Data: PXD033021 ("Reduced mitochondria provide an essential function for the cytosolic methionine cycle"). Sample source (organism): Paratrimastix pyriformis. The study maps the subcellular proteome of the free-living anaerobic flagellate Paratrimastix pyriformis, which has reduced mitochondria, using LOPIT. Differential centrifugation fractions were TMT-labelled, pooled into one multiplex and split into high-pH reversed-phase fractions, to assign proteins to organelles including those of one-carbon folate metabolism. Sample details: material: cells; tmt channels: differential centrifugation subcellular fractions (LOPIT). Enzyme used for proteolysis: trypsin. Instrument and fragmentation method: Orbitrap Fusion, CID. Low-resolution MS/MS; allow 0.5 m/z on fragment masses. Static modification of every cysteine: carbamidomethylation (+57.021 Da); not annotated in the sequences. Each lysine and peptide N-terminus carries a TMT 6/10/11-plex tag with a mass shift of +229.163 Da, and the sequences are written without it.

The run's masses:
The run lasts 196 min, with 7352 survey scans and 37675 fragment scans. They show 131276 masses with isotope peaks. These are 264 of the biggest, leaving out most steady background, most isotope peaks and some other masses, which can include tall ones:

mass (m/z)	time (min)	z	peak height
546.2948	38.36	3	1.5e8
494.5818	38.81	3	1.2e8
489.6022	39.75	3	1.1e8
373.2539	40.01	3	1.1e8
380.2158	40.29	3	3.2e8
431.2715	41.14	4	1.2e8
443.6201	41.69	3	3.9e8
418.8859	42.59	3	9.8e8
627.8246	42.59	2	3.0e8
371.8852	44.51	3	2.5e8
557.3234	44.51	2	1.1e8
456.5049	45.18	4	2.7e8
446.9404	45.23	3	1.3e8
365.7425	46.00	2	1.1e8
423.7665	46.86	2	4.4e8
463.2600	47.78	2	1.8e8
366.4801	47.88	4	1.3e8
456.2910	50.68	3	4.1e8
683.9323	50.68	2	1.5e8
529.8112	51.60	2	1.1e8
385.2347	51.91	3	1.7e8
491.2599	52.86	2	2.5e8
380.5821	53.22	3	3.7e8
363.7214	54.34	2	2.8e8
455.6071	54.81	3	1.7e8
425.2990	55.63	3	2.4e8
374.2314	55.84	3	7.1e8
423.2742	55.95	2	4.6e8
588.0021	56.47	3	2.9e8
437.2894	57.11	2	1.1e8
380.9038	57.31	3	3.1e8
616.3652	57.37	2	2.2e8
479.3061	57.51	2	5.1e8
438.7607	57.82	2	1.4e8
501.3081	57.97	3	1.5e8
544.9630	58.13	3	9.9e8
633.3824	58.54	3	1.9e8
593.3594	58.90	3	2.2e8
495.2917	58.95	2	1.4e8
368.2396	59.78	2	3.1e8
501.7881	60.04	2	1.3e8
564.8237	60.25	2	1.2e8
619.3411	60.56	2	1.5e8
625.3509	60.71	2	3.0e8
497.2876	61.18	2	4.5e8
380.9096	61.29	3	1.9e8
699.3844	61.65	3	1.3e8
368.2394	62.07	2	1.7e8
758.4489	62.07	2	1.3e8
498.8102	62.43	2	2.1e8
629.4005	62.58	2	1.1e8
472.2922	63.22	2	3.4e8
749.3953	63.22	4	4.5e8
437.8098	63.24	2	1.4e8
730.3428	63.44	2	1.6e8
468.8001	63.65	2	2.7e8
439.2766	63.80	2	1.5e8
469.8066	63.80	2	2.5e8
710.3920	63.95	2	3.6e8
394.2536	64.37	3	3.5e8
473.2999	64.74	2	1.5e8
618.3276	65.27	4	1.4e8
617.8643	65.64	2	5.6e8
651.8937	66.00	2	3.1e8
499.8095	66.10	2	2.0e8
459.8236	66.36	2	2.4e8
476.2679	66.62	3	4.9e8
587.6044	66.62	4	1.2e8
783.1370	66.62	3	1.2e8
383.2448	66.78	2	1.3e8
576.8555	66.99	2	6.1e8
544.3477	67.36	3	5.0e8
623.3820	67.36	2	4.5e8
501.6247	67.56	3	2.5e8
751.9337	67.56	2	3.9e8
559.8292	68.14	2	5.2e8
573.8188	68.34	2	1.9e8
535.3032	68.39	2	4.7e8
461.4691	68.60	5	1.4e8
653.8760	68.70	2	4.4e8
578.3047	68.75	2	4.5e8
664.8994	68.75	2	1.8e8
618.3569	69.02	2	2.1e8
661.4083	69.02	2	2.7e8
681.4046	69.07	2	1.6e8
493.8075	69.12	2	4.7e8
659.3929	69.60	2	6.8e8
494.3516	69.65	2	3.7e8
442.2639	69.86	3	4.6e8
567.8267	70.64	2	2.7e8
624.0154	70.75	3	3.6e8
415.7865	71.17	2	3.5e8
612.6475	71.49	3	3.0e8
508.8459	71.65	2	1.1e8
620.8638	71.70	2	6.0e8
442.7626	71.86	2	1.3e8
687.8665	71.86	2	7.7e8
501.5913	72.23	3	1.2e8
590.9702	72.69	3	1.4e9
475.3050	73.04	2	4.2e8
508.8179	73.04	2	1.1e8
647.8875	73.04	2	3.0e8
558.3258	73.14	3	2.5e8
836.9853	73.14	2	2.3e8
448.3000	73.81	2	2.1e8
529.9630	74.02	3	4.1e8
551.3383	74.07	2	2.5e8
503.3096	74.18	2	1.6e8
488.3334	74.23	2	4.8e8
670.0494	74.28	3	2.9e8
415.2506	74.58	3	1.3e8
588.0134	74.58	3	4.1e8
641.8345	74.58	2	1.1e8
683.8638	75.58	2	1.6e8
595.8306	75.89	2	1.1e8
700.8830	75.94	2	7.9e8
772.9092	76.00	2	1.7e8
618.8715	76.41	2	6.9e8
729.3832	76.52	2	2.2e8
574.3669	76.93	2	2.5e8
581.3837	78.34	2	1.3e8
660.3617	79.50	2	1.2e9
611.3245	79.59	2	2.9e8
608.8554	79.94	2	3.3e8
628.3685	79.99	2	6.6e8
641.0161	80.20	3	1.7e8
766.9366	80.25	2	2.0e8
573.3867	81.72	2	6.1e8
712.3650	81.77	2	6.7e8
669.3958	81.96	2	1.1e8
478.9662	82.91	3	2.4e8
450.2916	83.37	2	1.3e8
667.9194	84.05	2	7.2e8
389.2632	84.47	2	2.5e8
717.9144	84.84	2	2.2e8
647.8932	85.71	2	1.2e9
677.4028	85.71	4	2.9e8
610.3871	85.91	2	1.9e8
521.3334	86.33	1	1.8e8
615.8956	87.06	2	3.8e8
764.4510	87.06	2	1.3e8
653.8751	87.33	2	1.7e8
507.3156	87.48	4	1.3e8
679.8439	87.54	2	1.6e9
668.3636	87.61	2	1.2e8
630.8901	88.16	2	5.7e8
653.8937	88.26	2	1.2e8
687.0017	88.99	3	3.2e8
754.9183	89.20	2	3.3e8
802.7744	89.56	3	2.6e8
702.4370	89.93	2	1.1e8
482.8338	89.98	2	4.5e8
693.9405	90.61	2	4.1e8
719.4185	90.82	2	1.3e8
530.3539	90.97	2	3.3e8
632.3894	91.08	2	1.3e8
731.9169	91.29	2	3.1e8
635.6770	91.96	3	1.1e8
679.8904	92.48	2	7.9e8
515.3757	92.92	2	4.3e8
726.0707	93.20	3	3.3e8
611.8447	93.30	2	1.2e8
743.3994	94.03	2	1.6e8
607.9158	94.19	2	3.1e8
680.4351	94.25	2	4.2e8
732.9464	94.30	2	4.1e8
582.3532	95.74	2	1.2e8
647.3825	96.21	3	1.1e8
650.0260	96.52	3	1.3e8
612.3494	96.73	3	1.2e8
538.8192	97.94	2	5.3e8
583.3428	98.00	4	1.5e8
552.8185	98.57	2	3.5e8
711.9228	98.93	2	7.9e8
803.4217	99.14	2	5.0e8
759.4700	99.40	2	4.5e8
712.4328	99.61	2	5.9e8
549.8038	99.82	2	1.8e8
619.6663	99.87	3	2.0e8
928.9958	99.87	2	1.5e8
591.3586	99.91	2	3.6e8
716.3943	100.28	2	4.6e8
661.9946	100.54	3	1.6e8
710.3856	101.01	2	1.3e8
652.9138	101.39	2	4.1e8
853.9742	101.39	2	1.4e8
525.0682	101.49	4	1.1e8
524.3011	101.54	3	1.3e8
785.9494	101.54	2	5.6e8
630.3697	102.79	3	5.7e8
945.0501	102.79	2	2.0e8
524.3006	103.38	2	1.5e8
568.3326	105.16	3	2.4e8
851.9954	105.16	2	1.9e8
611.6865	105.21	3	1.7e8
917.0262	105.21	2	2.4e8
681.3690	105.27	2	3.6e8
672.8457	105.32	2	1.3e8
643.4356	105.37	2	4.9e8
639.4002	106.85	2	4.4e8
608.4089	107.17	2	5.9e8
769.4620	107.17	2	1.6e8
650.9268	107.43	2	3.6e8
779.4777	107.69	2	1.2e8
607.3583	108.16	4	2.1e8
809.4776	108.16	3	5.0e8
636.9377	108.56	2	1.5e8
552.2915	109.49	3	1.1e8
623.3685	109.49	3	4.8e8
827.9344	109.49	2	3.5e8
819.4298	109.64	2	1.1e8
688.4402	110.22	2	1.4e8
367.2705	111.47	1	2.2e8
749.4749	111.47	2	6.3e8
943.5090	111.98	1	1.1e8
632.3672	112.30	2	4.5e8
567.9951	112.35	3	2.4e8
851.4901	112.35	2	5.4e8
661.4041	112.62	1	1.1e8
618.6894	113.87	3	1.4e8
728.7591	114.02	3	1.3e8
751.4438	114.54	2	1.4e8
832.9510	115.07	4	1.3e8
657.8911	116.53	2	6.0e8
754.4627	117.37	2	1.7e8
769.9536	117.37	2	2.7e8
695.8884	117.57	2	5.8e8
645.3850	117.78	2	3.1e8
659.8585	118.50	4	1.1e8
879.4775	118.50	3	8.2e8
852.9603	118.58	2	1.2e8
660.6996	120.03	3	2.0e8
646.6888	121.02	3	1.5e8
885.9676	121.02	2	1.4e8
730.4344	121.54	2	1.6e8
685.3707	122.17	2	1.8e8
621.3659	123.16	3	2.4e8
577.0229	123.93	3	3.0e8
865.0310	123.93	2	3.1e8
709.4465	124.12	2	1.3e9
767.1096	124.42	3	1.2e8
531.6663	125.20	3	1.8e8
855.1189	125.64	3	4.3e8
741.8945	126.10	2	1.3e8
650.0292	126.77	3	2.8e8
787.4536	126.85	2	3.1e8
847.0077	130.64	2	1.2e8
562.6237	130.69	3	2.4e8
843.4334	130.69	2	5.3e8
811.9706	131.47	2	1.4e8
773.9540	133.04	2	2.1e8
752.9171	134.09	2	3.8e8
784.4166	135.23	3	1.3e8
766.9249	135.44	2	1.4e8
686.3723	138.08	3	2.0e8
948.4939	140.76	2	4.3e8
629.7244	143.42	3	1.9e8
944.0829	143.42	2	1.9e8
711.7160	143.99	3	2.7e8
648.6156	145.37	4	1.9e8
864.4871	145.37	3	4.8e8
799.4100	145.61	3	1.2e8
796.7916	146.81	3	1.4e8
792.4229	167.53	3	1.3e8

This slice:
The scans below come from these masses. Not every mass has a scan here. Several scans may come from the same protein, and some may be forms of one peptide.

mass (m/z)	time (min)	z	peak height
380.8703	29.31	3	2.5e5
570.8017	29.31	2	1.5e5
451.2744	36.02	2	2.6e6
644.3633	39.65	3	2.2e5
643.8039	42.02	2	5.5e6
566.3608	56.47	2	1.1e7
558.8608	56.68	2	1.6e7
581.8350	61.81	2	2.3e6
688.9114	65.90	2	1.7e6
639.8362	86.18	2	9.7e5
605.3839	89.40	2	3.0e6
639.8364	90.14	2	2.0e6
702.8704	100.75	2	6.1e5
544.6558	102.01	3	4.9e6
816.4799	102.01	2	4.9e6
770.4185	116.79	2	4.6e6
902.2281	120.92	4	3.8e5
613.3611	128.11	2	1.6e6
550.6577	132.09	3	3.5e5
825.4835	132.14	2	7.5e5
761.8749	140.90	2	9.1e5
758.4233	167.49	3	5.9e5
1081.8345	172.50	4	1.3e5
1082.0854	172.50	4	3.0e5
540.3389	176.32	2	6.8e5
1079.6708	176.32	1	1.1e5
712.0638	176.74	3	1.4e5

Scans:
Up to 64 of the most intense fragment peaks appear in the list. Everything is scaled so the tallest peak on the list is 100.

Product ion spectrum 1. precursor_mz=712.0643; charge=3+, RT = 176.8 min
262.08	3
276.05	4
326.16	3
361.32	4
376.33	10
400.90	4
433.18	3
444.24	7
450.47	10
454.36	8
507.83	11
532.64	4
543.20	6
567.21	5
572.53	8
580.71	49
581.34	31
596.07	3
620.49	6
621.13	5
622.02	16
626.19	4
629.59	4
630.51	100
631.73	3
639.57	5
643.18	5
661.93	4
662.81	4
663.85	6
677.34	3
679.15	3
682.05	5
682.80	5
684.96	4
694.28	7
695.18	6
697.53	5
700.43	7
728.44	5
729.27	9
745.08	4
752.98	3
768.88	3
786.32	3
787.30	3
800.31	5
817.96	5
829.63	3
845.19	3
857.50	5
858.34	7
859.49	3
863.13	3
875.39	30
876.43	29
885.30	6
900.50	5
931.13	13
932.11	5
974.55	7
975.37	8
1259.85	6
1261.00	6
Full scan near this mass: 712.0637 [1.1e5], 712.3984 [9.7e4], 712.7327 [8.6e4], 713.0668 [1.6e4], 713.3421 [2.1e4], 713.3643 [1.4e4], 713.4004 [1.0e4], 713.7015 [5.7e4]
Peptide candidates:
* TIVSGLVNFVPVEQFQGA, probability 90%
Ion assignments:
ion	m/z
y8	875.39
y9 +V	974.55
b2 +TI	444.24
b7^2	450.47
b9^2 +NF	580.71
b10 +V	1259.85
b4 or b10^2	630.51
b10+i	1261.00

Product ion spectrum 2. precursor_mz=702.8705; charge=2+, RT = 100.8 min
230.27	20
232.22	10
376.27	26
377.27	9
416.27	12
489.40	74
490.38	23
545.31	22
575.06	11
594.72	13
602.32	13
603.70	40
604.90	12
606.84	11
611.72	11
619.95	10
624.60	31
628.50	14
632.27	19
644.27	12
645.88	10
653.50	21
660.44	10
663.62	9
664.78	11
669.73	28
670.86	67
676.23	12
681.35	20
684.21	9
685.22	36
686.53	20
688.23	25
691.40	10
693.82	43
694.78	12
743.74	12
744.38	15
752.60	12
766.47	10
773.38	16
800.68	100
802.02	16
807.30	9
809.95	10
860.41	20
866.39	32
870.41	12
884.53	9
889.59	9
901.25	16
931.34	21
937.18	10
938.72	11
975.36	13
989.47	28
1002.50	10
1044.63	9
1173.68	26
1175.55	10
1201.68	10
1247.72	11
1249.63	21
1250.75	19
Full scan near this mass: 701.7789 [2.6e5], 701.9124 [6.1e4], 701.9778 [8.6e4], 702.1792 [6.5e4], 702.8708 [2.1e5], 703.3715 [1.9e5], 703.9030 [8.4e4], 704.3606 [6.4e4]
Peptide candidates:
* WEVESALEGR, probability 99%
Ion assignments:
ion	m/z
y2 +GR	232.22
y6	632.27
y9 +EVE	989.47
b1 +W	416.27
b3 +EV	644.27
b4 +E	773.38
b6 +SA	931.34
b7 +L	1044.63
b8 +E	1173.68
b2 or y5	545.31
y8 or b5	860.41
p-H2O^2	693.82

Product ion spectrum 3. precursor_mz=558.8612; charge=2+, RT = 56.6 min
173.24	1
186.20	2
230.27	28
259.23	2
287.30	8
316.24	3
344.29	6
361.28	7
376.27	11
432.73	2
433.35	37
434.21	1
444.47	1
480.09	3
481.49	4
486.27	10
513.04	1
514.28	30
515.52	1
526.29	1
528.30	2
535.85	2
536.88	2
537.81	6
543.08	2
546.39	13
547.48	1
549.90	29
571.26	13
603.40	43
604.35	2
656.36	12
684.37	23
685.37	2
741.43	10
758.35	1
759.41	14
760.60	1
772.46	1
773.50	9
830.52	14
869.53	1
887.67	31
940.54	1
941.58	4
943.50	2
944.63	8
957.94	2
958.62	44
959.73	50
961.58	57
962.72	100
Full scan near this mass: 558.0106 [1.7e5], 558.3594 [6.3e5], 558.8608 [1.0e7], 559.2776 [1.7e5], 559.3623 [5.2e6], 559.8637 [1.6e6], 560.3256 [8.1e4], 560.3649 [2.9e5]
Peptide candidates:
* NIGGIGK, probability 95%
Ion assignments:
ion	m/z
y1 +K	376.27
y2 +G	433.35
y3 +I	546.39
y4 +G	603.40
y6 +IG	773.50
b1 +N	344.29
b3 +IG	514.28
b4 +G	571.26
b5 +I	684.37
b6 +G	741.43
y3-H2O	528.30
a1	316.24
a3	486.27
a5	656.36
p-H2O^2	549.90
y2+i	434.21
y3+i	547.48
y4+i	604.35
b5+i	685.37

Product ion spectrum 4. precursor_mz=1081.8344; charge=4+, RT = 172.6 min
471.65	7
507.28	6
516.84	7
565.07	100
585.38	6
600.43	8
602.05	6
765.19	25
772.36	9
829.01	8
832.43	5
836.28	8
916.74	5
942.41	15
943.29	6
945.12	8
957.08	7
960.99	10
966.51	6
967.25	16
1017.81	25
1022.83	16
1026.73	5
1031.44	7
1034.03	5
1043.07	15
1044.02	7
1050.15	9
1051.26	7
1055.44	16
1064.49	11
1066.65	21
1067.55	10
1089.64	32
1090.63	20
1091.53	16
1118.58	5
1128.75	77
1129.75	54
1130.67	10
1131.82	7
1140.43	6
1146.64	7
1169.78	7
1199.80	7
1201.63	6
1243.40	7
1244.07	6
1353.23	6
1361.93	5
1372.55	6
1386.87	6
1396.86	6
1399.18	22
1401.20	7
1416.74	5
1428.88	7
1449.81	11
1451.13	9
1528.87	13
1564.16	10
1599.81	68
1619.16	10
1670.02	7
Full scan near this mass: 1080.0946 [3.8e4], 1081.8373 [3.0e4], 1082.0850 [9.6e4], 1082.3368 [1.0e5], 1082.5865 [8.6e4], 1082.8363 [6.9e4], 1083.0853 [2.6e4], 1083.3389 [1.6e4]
Peptide candidates:
* TPSEQVAFPTQLPIVTLTQGFGQQVVEAPPVDTQDK, probability 90%
Ion assignments:
ion	m/z
y7	1031.44
y8 +P	1128.75
y8^2	565.07
y9 +A	1199.80
y9^2	600.43
y17^2	1022.83
y21^2	1244.07
y24^2 +PIV	1399.18
b5	772.36
b7 +VA	942.41
b8 +F	1089.64
b12	1528.87
b12^2	765.19
b21^2	1243.40
b7+i	943.29
b8+i	1090.63
y8+i	1129.75

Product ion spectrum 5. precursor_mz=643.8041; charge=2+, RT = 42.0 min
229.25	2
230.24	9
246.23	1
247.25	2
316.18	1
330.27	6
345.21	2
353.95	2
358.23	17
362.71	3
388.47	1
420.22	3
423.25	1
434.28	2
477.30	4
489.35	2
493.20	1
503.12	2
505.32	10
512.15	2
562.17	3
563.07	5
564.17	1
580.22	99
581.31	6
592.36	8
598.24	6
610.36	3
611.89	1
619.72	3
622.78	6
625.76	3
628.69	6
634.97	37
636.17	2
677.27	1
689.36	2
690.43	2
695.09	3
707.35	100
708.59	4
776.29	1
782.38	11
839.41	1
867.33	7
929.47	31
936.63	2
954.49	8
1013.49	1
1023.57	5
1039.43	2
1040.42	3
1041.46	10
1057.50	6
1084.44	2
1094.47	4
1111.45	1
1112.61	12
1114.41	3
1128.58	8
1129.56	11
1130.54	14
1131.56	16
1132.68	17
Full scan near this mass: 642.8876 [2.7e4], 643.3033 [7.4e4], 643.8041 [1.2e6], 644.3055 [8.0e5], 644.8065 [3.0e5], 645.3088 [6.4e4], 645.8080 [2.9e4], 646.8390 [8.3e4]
Peptide candidates:
* QFSDCSSAR, probability 99%
Ion assignments:
ion	m/z
y4	420.22
y5 +C	580.22
y7 +SD	782.38
y8 +F	929.47
b1 +Q	358.23
b2 +F	505.32
b3 +S	592.36
b4 +D	707.35
b5 +C	867.33
b6 +S	954.49
b7 +S	1041.46
b8 +A	1112.61
y5-H2O	562.17
b4-H2O	689.36
b7-H2O	1023.57
b8-H2O	1094.47
a1	330.27
a2	477.30
p-H2O^2	634.97
y5+i	581.31

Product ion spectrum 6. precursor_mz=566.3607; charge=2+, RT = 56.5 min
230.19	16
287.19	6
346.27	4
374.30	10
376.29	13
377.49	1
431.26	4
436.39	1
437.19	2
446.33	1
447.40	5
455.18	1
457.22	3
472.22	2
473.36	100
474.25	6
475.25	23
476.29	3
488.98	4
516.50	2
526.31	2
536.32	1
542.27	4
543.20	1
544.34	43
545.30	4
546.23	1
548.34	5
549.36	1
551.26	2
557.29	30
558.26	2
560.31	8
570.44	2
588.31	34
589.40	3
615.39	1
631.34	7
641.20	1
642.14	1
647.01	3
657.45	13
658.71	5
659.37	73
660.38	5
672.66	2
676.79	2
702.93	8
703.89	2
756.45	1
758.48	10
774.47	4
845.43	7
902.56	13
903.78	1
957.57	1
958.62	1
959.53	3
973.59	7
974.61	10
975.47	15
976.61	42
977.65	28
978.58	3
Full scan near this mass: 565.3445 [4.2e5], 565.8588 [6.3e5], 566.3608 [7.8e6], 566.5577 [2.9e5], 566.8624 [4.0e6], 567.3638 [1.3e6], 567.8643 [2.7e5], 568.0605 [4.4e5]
Peptide candidates:
* GSTLAPK, probability 99%
Ion assignments:
ion	m/z
y1 +K	376.29
y2 +P	473.36
y3 +A	544.34
y4 +L	657.45
y5 +T	758.48
y6 +S	845.43
b1 +G	287.19
b2 +S	374.30
b3 +T	475.25
b4 +L	588.31
b5 +A	659.37
b6 +P	756.45
y3-H2O	526.31
b3-H2O	457.22
a2	346.27
a3	447.40
a4	560.31
a5	631.34
p-H2O^2	557.29
y2+i	474.25
b3+i	476.29
y3+i	545.30
b4+i	589.40
b5+i	660.38

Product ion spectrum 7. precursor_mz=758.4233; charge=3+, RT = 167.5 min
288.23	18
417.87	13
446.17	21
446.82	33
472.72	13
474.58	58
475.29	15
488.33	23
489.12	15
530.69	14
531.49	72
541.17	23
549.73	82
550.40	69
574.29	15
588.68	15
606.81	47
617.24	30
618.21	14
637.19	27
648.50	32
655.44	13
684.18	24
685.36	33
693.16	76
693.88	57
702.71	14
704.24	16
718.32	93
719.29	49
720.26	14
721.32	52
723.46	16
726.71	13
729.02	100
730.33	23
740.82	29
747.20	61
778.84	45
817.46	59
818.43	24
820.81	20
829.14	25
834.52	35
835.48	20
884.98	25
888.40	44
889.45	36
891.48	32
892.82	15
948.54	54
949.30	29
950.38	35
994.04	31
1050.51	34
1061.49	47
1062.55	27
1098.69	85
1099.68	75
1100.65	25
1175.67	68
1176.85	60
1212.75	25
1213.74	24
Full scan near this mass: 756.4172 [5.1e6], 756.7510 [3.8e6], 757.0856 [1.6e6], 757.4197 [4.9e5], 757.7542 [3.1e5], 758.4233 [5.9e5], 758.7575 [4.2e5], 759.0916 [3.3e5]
Peptide candidates:
* CALFIGGLNPLAVTEEALR, probability 99%
Ion assignments:
ion	m/z
y2 +LR	288.23
y4 +EA	488.33
y5 +E	617.24
y6 +T	718.32
y7 +V	817.46
y8 +A	888.40
y10 +PL	1098.69
y10^2	549.73
y11 +N	1212.75
y11^2	606.81
b3 +CAL	574.29
b4 +F	721.32
b5 +I	834.52
b6 +G	891.48
b7 +G	948.54
b8 +L	1061.49
b9 +N	1175.67
b9^2	588.68
b10^2 +P	637.19
b11^2 +L	693.88
b12^2 +A	729.02
b13^2 +V	778.84
b14^2 +T	829.14
b18^2	1050.51
y5+i	618.21
y6+i	719.29
y7+i	818.43
b5+i	835.48
b8+i	1062.55
b9+i	1176.85

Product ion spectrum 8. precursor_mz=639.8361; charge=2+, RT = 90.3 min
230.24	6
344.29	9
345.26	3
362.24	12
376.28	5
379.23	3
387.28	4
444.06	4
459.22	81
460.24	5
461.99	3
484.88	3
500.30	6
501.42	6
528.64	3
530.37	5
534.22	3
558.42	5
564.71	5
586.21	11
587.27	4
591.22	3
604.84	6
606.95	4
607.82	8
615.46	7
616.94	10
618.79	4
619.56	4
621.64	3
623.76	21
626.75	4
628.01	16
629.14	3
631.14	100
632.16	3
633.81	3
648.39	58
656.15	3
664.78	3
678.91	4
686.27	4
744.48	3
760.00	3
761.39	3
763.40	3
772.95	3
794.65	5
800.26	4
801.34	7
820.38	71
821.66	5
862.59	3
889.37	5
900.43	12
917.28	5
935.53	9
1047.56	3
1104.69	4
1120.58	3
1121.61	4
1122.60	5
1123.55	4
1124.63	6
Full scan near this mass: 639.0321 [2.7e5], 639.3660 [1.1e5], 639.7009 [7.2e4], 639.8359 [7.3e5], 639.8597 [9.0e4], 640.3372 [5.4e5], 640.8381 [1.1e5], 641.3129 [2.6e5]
Peptide candidates:
* NN[Deamidated]GDLGVFGR, probability 99%
Ion assignments:
ion	m/z
y3 +FGR	379.23
y6 +LGV	648.39
y7 +D	763.40
y8 +G	820.38
y9 +N[Deamidated]	935.53
b1 +N	344.29
b2 +N[Deamidated]	459.22
b5 +GDL	744.48
b6 +G	801.34
b7 +V	900.43
b8 +F	1047.56
y3-NH3	362.24

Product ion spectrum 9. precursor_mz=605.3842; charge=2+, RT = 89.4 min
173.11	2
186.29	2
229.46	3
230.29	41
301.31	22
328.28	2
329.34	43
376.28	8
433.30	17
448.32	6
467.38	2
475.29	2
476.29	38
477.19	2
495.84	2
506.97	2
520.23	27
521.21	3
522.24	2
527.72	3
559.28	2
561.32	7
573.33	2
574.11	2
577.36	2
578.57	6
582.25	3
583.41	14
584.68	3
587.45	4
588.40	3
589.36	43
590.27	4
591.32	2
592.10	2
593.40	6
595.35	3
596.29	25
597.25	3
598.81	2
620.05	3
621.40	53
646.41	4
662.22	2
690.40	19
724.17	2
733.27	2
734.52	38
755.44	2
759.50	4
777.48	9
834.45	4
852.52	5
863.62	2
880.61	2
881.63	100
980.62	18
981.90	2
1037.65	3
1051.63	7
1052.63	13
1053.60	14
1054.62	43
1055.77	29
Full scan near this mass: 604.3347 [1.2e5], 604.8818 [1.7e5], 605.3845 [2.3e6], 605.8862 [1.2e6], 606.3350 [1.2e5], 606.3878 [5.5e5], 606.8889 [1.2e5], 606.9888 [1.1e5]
Peptide candidates:
* VFLTSGK, probability 99%
Ion assignments:
ion	m/z
y1 +K	376.28
y2 +G	433.30
y3 +S	520.23
y4 +T	621.40
y5 +L	734.52
y6 +F	881.63
b1 +V	329.34
b2 +F	476.29
b3 +L	589.36
b4 +T	690.40
b5 +S	777.48
b6 +G	834.45
b5-H2O	759.50
a1	301.31
a2	448.32
a3	561.32
p-H2O^2	596.29
b2+i	477.19
y3+i	521.21
b3+i	590.27

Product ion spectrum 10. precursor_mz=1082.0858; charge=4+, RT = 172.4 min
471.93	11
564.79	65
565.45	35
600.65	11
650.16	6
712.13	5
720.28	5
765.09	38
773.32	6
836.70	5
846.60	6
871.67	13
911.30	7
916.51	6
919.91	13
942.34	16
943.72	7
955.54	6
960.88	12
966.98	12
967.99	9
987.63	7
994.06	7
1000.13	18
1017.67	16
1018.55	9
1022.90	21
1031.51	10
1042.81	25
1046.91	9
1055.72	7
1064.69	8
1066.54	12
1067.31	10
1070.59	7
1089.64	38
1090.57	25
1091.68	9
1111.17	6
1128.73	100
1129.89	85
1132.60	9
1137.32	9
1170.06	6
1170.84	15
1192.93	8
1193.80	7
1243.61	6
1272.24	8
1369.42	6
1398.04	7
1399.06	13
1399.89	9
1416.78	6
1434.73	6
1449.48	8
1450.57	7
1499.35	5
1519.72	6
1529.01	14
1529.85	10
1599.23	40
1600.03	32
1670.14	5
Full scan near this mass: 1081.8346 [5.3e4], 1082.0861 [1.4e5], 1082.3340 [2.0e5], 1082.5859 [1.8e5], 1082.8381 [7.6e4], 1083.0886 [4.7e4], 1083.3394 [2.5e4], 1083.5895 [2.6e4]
Peptide candidates:
* TPSEQVAFPTQLPIVTLTQGFGQQVVEAPPVDTQDK at M+1, probability 65%
* TPSEQVAFPTQ[Deamidated]LPIVTLTQGFGQQVVEAPPVDTQDK, probability 10%
* another sequence or form, probability 25%
Ion assignments, taking the likeliest candidate:
ion	m/z
y7	1031.51
y8 +P	1128.73
y8^2	564.79
y9^2 +A	600.65
y16^2	994.06
y17^2 +G	1022.90
y19^2 +TQ	1137.32
y24^2	1399.06
y26^2 +QL	1519.72
b6	871.67
b7^2 +A	471.93
b8 +F	1089.64
b12	1529.01
b12^2	765.09
b15^2 +PIV	919.91
b25^2	1449.48
b28^2 +VEA	1599.23
y6-H2O	916.51
b8+i	1090.57
y8+i	1129.89
b12+i	1529.85

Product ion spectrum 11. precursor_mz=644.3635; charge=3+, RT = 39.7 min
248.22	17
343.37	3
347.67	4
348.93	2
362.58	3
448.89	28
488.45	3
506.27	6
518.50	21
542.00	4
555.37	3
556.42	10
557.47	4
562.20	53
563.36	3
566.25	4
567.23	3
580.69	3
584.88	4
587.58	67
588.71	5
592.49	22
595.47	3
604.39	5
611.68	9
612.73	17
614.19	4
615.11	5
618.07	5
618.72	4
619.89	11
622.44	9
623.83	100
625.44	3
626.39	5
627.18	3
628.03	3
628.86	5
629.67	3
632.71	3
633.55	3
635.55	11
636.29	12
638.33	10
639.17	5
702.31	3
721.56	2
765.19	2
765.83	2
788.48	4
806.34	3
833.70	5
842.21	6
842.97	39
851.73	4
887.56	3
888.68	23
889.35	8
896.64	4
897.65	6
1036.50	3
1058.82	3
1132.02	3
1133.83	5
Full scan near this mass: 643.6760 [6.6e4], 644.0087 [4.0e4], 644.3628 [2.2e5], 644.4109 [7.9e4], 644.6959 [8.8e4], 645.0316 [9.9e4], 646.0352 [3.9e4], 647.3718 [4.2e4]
Peptide candidates: not identified

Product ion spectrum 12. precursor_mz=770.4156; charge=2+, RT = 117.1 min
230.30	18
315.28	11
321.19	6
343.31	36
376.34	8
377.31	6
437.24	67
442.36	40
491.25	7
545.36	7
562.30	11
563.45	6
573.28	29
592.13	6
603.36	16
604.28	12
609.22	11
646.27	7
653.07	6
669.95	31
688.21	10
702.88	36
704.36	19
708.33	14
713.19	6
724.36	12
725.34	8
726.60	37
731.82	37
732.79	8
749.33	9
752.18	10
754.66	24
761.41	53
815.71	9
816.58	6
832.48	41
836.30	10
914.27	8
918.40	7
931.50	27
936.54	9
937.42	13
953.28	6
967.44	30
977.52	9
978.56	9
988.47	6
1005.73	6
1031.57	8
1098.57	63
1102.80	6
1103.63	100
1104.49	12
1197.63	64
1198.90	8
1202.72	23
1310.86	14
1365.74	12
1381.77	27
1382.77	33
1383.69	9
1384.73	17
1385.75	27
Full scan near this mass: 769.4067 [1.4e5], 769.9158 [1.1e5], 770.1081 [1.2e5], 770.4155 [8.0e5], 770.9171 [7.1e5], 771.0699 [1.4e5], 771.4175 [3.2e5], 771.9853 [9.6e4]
Peptide candidates:
* LVMMQVGDVYR, probability 99%
Ion assignments:
ion	m/z
y3 +VYR	437.24
y5 +GD	609.22
y6 +V	708.33
y7 +Q	836.30
y8 +M	967.44
y9 +M	1098.57
y10 +V	1197.63
b1 +L	343.31
b2 +V	442.36
b3 +M	573.28
b4 +M	704.36
b5 +Q	832.48
b6 +V	931.50
b7 +G	988.47
b8 +D	1103.63
b9 +V	1202.72
b10 +Y	1365.74
y2-NH3	321.19
a1	315.28
a3	545.36
p-H2O^2	761.41
b8+i	1104.49

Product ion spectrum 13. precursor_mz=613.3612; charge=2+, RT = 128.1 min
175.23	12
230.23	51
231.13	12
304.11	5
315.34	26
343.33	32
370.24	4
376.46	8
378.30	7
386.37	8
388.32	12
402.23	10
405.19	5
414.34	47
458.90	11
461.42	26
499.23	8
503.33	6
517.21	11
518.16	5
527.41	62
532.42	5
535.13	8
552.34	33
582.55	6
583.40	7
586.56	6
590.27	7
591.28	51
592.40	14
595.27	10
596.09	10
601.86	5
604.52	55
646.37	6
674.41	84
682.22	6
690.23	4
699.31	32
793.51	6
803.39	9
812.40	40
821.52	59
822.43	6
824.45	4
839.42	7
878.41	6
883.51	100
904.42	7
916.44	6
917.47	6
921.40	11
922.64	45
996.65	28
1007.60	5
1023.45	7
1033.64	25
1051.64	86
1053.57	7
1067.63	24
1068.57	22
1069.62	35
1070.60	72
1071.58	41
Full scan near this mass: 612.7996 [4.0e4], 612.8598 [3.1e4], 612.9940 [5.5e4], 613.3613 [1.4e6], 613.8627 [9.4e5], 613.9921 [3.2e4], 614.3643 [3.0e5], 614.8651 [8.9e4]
Peptide candidates:
* LALFFTER, probability 99%
Ion assignments:
ion	m/z
y1 +R	175.23
y2 +E	304.11
y3 +T	405.19
y4 +F	552.34
y5 +F	699.31
y6 +L	812.40
y7 +A	883.51
b1 +L	343.33
b2 +A	414.34
b3 +L	527.41
b4 +F	674.41
b5 +F	821.52
b6 +T	922.64
b7 +E	1051.64
b7-H2O	1033.64
a1	315.34
a2	386.37
a5	793.51
p-H2O^2	604.52
b5+i	822.43

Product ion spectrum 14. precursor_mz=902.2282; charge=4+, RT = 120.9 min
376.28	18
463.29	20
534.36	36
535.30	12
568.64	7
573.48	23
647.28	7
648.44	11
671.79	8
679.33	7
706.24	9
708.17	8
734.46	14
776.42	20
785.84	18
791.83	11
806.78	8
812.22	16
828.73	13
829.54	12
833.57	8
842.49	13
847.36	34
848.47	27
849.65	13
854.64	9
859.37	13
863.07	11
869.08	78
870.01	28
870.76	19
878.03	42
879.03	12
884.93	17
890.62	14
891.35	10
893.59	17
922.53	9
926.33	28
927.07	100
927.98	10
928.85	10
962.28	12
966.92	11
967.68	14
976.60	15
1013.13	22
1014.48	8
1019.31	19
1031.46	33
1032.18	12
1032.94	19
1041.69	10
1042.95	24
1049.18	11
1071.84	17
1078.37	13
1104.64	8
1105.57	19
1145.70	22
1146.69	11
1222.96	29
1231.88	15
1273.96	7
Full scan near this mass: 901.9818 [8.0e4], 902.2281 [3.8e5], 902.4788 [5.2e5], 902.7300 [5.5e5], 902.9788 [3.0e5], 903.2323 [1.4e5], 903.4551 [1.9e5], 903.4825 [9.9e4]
Peptide candidates:
* SCLGEAPSPPTAQGTAPVPALTGAPQDASLASK, probability 90%
Ion assignments:
ion	m/z
y1 +K	376.28
y2 +S	463.29
y3 +A	534.36
y5 +SL	734.46
y9	1145.70
y9^2	573.48
y18^2	962.28
y21^2 +QGT	1105.57
b4	647.28
b5 +E	776.42
b6 +A	847.36
b8 +PS	1031.46
b8-NH3	1014.48
b16-H2O^2 or y16-H2O^2	869.08
y16^2 or b16^2	878.03
y3+i	535.30
y9+i	1146.69

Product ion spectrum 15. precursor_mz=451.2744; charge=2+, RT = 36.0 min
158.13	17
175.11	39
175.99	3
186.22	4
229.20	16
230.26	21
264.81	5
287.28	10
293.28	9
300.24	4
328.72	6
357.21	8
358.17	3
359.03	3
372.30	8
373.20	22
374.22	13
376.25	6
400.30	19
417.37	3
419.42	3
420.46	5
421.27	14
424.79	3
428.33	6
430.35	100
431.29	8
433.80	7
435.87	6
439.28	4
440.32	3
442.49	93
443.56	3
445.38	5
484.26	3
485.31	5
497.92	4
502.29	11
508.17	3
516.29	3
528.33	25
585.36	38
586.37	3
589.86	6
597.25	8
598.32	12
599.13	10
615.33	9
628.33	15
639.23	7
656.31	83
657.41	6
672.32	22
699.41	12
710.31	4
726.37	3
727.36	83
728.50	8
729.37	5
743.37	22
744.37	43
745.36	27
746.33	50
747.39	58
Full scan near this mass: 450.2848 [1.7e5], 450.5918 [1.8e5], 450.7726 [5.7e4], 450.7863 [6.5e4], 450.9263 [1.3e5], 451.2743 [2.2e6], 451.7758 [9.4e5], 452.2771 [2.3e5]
Peptide candidates:
* GLQGAAR, probability 95%
Ion assignments:
ion	m/z
y1 +R	175.11
y4 +GAA	374.22
y5 +Q	502.29
y6 +L	615.33
b1 +G	287.28
b2 +L	400.30
b3 +Q	528.33
b4 +G	585.36
b5 +A	656.31
b6 +A	727.36
y1-NH3	158.13
y2-NH3	229.20
y3-NH3	300.24
y4-NH3	357.21
y5-H2O	484.26
y5-NH3	485.31
y6-NH3	598.32
b6-NH3	710.31
a2	372.30
a6	699.41
p-H2O^2	442.49
y4-NH3+i	358.17
b4+i	586.37
b5+i	657.41
b6+i	728.50

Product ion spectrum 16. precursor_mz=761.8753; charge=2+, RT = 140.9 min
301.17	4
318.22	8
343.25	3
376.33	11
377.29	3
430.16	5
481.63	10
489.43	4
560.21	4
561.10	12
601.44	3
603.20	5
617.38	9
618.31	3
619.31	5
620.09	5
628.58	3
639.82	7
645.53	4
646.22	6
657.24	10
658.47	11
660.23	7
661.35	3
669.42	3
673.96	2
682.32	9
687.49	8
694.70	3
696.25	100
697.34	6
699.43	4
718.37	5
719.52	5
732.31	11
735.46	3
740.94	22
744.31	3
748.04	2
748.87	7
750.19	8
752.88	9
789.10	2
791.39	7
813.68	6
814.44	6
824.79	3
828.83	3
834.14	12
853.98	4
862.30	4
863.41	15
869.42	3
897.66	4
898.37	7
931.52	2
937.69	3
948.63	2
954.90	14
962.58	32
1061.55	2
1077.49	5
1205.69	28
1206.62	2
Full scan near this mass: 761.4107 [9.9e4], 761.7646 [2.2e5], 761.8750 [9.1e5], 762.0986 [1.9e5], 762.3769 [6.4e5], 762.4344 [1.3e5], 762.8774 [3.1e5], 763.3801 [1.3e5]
Peptide candidates:
* NTDTAMVDQWL, probability 99%
Ion assignments:
ion	m/z
y2 +WL	318.22
y4 +DQ	561.10
y5 +V	660.23
y6 +M	791.39
y7 +A	862.30
b3 +NTD	560.21
b5 +TA	732.31
b6 +M	863.41
b7 +V	962.58
b8 +D	1077.49
b9 +Q	1205.69
y9-NH3	1061.55
p-H2O^2	752.88
b9+i	1206.62

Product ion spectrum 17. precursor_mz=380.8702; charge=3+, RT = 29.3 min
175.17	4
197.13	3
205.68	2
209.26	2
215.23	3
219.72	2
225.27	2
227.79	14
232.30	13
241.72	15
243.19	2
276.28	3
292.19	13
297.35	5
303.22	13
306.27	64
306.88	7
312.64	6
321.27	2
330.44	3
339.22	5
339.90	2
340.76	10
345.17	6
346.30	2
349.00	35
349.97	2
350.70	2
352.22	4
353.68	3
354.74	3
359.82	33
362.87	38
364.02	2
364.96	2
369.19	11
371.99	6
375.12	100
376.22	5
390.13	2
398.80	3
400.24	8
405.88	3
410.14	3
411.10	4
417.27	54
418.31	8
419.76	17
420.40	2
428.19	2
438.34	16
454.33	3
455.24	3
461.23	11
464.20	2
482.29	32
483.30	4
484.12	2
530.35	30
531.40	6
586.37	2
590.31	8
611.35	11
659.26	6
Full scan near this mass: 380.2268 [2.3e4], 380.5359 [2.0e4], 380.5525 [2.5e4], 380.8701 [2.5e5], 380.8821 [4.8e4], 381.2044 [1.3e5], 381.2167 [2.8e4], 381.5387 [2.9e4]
Peptide candidates:
* DHELNAGR, probability 99%
Ion assignments:
ion	m/z
y1 +R	175.17
y2 +G	232.30
y3 +A	303.22
y4 +N	417.27
y4^2	209.26
y5 +L	530.35
y7^2 +HE	398.80
b1 +D	345.17
b2 +H	482.29
b2^2	241.72
b3 +E	611.35
b3^2	306.27
b4^2 +L	362.87
b5^2 +N	419.76
b6^2 +A	455.24
y4-NH3	400.24
a2	454.33
p-H2O^3	375.12
y4+i	418.31
b2+i	483.30
y5+i	531.40

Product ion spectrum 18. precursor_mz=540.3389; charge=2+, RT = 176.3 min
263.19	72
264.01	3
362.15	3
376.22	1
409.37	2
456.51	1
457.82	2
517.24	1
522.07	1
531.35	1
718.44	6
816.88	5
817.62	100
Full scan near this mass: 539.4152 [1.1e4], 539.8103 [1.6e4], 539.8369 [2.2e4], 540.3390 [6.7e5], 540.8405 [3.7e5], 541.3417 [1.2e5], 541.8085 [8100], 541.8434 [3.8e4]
Peptide candidates:
* LLYVVPF, probability 98%
Ion assignments:
ion	m/z
y2 +PF	263.19
y3 +V	362.15
b4	718.44
b5 +V	817.62

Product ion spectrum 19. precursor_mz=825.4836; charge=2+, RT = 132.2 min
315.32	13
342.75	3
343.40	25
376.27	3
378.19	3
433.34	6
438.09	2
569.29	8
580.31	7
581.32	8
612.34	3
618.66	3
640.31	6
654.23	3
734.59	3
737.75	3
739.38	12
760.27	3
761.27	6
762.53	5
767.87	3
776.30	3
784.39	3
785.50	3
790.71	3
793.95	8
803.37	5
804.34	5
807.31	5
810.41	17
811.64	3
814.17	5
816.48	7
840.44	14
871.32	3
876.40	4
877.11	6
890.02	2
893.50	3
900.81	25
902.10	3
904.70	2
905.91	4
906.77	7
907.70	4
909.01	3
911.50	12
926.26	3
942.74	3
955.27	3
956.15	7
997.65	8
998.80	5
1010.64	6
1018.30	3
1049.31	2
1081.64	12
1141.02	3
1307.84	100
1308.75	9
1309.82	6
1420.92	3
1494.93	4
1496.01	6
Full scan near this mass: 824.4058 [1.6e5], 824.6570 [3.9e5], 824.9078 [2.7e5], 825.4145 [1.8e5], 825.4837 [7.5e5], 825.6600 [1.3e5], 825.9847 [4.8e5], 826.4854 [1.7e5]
Peptide candidates:
* LPEAVAPWATLPR, probability 99%
Ion assignments:
ion	m/z
y7	840.44
y8 +A	911.50
y9 +V	1010.64
y10 +A	1081.64
y12 +PE	1307.84
b1 +L	343.40
b3 +PE	569.29
b4 +A	640.31
b5 +V	739.38
b6 +A	810.41
y8-H2O	893.50
a1	315.32
a4	612.34
p-H2O^2	816.48
y12+i	1308.75

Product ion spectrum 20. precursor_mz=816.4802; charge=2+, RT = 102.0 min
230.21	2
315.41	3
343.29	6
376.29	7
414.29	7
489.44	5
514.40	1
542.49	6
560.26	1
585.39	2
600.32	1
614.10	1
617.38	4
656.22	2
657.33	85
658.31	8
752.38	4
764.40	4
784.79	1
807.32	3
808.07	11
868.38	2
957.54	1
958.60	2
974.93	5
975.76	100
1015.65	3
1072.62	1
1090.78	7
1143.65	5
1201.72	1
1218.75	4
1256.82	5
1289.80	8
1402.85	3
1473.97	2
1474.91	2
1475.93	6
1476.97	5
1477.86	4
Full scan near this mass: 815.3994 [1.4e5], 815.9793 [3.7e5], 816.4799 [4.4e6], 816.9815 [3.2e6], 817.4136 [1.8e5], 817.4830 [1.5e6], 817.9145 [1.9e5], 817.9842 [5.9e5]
Peptide candidates:
* LAQDPNFQLK, probability 99%
Ion assignments:
ion	m/z
y1 +K	376.29
y2 +L	489.44
y3 +Q	617.38
y4 +F	764.40
y6 +PN	975.76
y7 +D	1090.78
y8 +Q	1218.75
y9 +A	1289.80
b1 +L	343.29
b2 +A	414.29
b3 +Q	542.49
b4 +D	657.33
b6 +PN	868.38
b7 +F	1015.65
b8 +Q	1143.65
b9 +L	1256.82
y6-NH3	958.60
y7-H2O	1072.62
y8-NH3	1201.72
a1	315.41
a3	514.40
b4+i	658.31

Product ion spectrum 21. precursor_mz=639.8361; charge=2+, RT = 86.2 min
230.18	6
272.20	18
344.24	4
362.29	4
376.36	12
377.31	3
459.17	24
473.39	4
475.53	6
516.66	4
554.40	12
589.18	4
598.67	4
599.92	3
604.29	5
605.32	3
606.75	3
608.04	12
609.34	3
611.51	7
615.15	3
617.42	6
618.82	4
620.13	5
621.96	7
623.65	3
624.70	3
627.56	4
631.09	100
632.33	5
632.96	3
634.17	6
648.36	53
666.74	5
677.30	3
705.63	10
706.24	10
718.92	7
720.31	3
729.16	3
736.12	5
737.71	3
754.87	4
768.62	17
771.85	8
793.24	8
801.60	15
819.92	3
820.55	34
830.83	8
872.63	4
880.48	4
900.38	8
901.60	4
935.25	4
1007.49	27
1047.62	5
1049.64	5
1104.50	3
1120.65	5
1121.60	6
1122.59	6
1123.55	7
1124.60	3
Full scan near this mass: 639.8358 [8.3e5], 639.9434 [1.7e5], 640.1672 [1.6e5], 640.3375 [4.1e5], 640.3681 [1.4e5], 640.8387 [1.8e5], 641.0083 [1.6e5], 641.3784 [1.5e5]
Same precursor as scan 8, but 4 min earlier. Recurring here: that scan's b1, b2, b6, b7, b8, y6 and y8.
Peptide candidates:
* NN[Deamidated]GDLGVFGR, probability 99%
Ion assignments:
ion	m/z
y6	648.36
y8 +GD	820.55
b1 +N	344.24
b2 +N[Deamidated]	459.17
b6	801.60
b7 +V	900.38
b8 +F	1047.62
b9 +G	1104.50
p-H2O^2	631.09

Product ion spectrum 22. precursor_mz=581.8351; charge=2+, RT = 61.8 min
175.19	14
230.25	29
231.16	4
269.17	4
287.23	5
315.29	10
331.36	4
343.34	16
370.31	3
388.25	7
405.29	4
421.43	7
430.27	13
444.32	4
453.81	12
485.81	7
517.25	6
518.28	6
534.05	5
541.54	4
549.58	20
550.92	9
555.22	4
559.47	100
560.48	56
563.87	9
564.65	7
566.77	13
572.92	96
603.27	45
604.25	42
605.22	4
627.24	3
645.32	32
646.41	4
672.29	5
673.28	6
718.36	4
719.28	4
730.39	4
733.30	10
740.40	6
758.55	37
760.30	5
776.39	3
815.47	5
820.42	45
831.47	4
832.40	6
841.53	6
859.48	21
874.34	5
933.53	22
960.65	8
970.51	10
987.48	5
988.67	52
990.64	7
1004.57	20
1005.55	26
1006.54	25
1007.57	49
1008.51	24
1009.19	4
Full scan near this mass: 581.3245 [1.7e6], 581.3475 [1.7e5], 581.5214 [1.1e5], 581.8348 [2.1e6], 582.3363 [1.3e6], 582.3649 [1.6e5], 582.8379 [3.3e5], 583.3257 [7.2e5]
Peptide candidates:
* LSSQLTER, probability 99%
Ion assignments:
ion	m/z
y1 +R	175.19
y3 +TE	405.29
y6 +SQL	733.30
y7 +S	820.42
b1 +L	343.34
b2 +S	430.27
b3 +S	517.25
b4 +Q	645.32
b5 +L	758.55
b6 +T	859.48
b7 +E	988.67
y2-NH3	287.23
y3-NH3	388.25
b4-H2O	627.24
b5-H2O	740.40
b6-H2O	841.53
b7-H2O	970.51
a1	315.29
a6	831.47
a7	960.65
p-H2O^2	572.92

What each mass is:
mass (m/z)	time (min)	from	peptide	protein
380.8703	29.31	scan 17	DHELNAGR	CCR4-NOT transcription complex subunit 1 (A0ABQ8UNT2)
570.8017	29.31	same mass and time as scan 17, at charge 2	DHELNAGR	CCR4-NOT transcription complex subunit 1 (A0ABQ8UNT2)
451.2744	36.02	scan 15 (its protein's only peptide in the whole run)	GLQGAAR	WKF domain-containing protein (A0ABQ8U9K5) (rests on one peptide)
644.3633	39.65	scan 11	not assigned	-
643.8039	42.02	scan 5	QFSDCSSAR	peptidylprolyl isomerase (A0ABQ8USW5)
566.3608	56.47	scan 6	GSTLAPK	Aminoacyl tRNA synthase complex-interacting multifunctional protein 1 (A0ABQ8UN33)
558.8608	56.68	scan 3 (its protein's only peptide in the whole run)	NIGGIGK	Uncharacterized protein (A0ABQ8UC51) (rests on one peptide)
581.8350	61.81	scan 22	LSSQLTER	CCR4-NOT transcription complex subunit 1 (A0ABQ8UNT2)
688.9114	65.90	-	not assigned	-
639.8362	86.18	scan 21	NN[Deamidated]GDLGVFGR	peptidylprolyl isomerase (A0ABQ8USW5)
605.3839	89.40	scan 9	VFLTSGK	Aminoacyl tRNA synthase complex-interacting multifunctional protein 1 (A0ABQ8UN33)
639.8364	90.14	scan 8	NN[Deamidated]GDLGVFGR	peptidylprolyl isomerase (A0ABQ8USW5)
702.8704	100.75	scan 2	WEVESALEGR	F-box domain-containing protein (A0ABQ8UIJ1)
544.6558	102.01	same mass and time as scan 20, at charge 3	LAQDPNFQLK	NEDD8-activating enzyme E1 catalytic subunit (A0ABQ8U9H5)
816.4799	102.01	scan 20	LAQDPNFQLK	NEDD8-activating enzyme E1 catalytic subunit (A0ABQ8U9H5)
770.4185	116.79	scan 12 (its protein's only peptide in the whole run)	LVMMQVGDVYR	SAP domain-containing protein (A0ABQ8UHC8) (rests on one peptide)
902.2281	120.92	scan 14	SCLGEAPSPPTAQGTAPVPALTGAPQDASLASK	CCR4-NOT transcription complex subunit 1 (A0ABQ8UNT2)
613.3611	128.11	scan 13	LALFFTER	CCR4-NOT transcription complex subunit 1 (A0ABQ8UNT2)
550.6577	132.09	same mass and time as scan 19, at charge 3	LPEAVAPWATLPR	F-box domain-containing protein (A0ABQ8UIJ1)
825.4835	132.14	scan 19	LPEAVAPWATLPR	F-box domain-containing protein (A0ABQ8UIJ1)
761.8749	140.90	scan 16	NTDTAMVDQWL	Aminoacyl tRNA synthase complex-interacting multifunctional protein 1 (A0ABQ8UN33)
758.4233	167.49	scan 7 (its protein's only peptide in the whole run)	CALFIGGLNPLAVTEEALR	RNA-binding protein msa1 (A0ABQ8UE46) (rests on one peptide)
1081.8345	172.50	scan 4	TPSEQVAFPTQLPIVTLTQGFGQQVVEAPPVDTQDK	CCR4-NOT transcription complex subunit 1 (A0ABQ8UNT2)
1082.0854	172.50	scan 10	TPSEQVAFPTQLPIVTLTQGFGQQVVEAPPVDTQDK at M+1 (uncertain)	CCR4-NOT transcription complex subunit 1 (A0ABQ8UNT2), if the peptide is right
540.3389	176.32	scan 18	LLYVVPF	CCR4-NOT transcription complex subunit 1 (A0ABQ8UNT2)
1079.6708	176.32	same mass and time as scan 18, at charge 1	LLYVVPF	CCR4-NOT transcription complex subunit 1 (A0ABQ8UNT2)
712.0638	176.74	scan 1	TIVSGLVNFVPVEQFQGA	Aminoacyl tRNA synthase complex-interacting multifunctional protein 1 (A0ABQ8UN33)

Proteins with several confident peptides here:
- Scans 1, 6, 9 and 16: 4 peptides of Aminoacyl tRNA synthase complex-interacting multifunctional protein 1 (PAPYR_3929, A0ABQ8UN33). These scans cover residues 78-95, 129-135 and 341-358 of its 1817 residues.
- Scans 2 and 19: 2 peptides of F-box domain-containing protein (PAPYR_7009, A0ABQ8UIJ1). These scans cover residues 1098-1107 and 1595-1607 of its 2044 residues.
- Scans 4, 13, 14, 17, 18 and 22: 6 peptides of CCR4-NOT transcription complex subunit 1 (PAPYR_2662, A0ABQ8UNT2). These scans cover residues 1193-1228, 1312-1319, 1360-1366, 1819-1826, 2190-2197 and 2616-2648 of its 2720 residues. Scan 10 may belong here too.
- Scans 5, 8 and 21: 2 peptides of peptidylprolyl isomerase (PAPYR_2114, A0ABQ8USW5). These scans cover residues 611-629 of its 665 residues.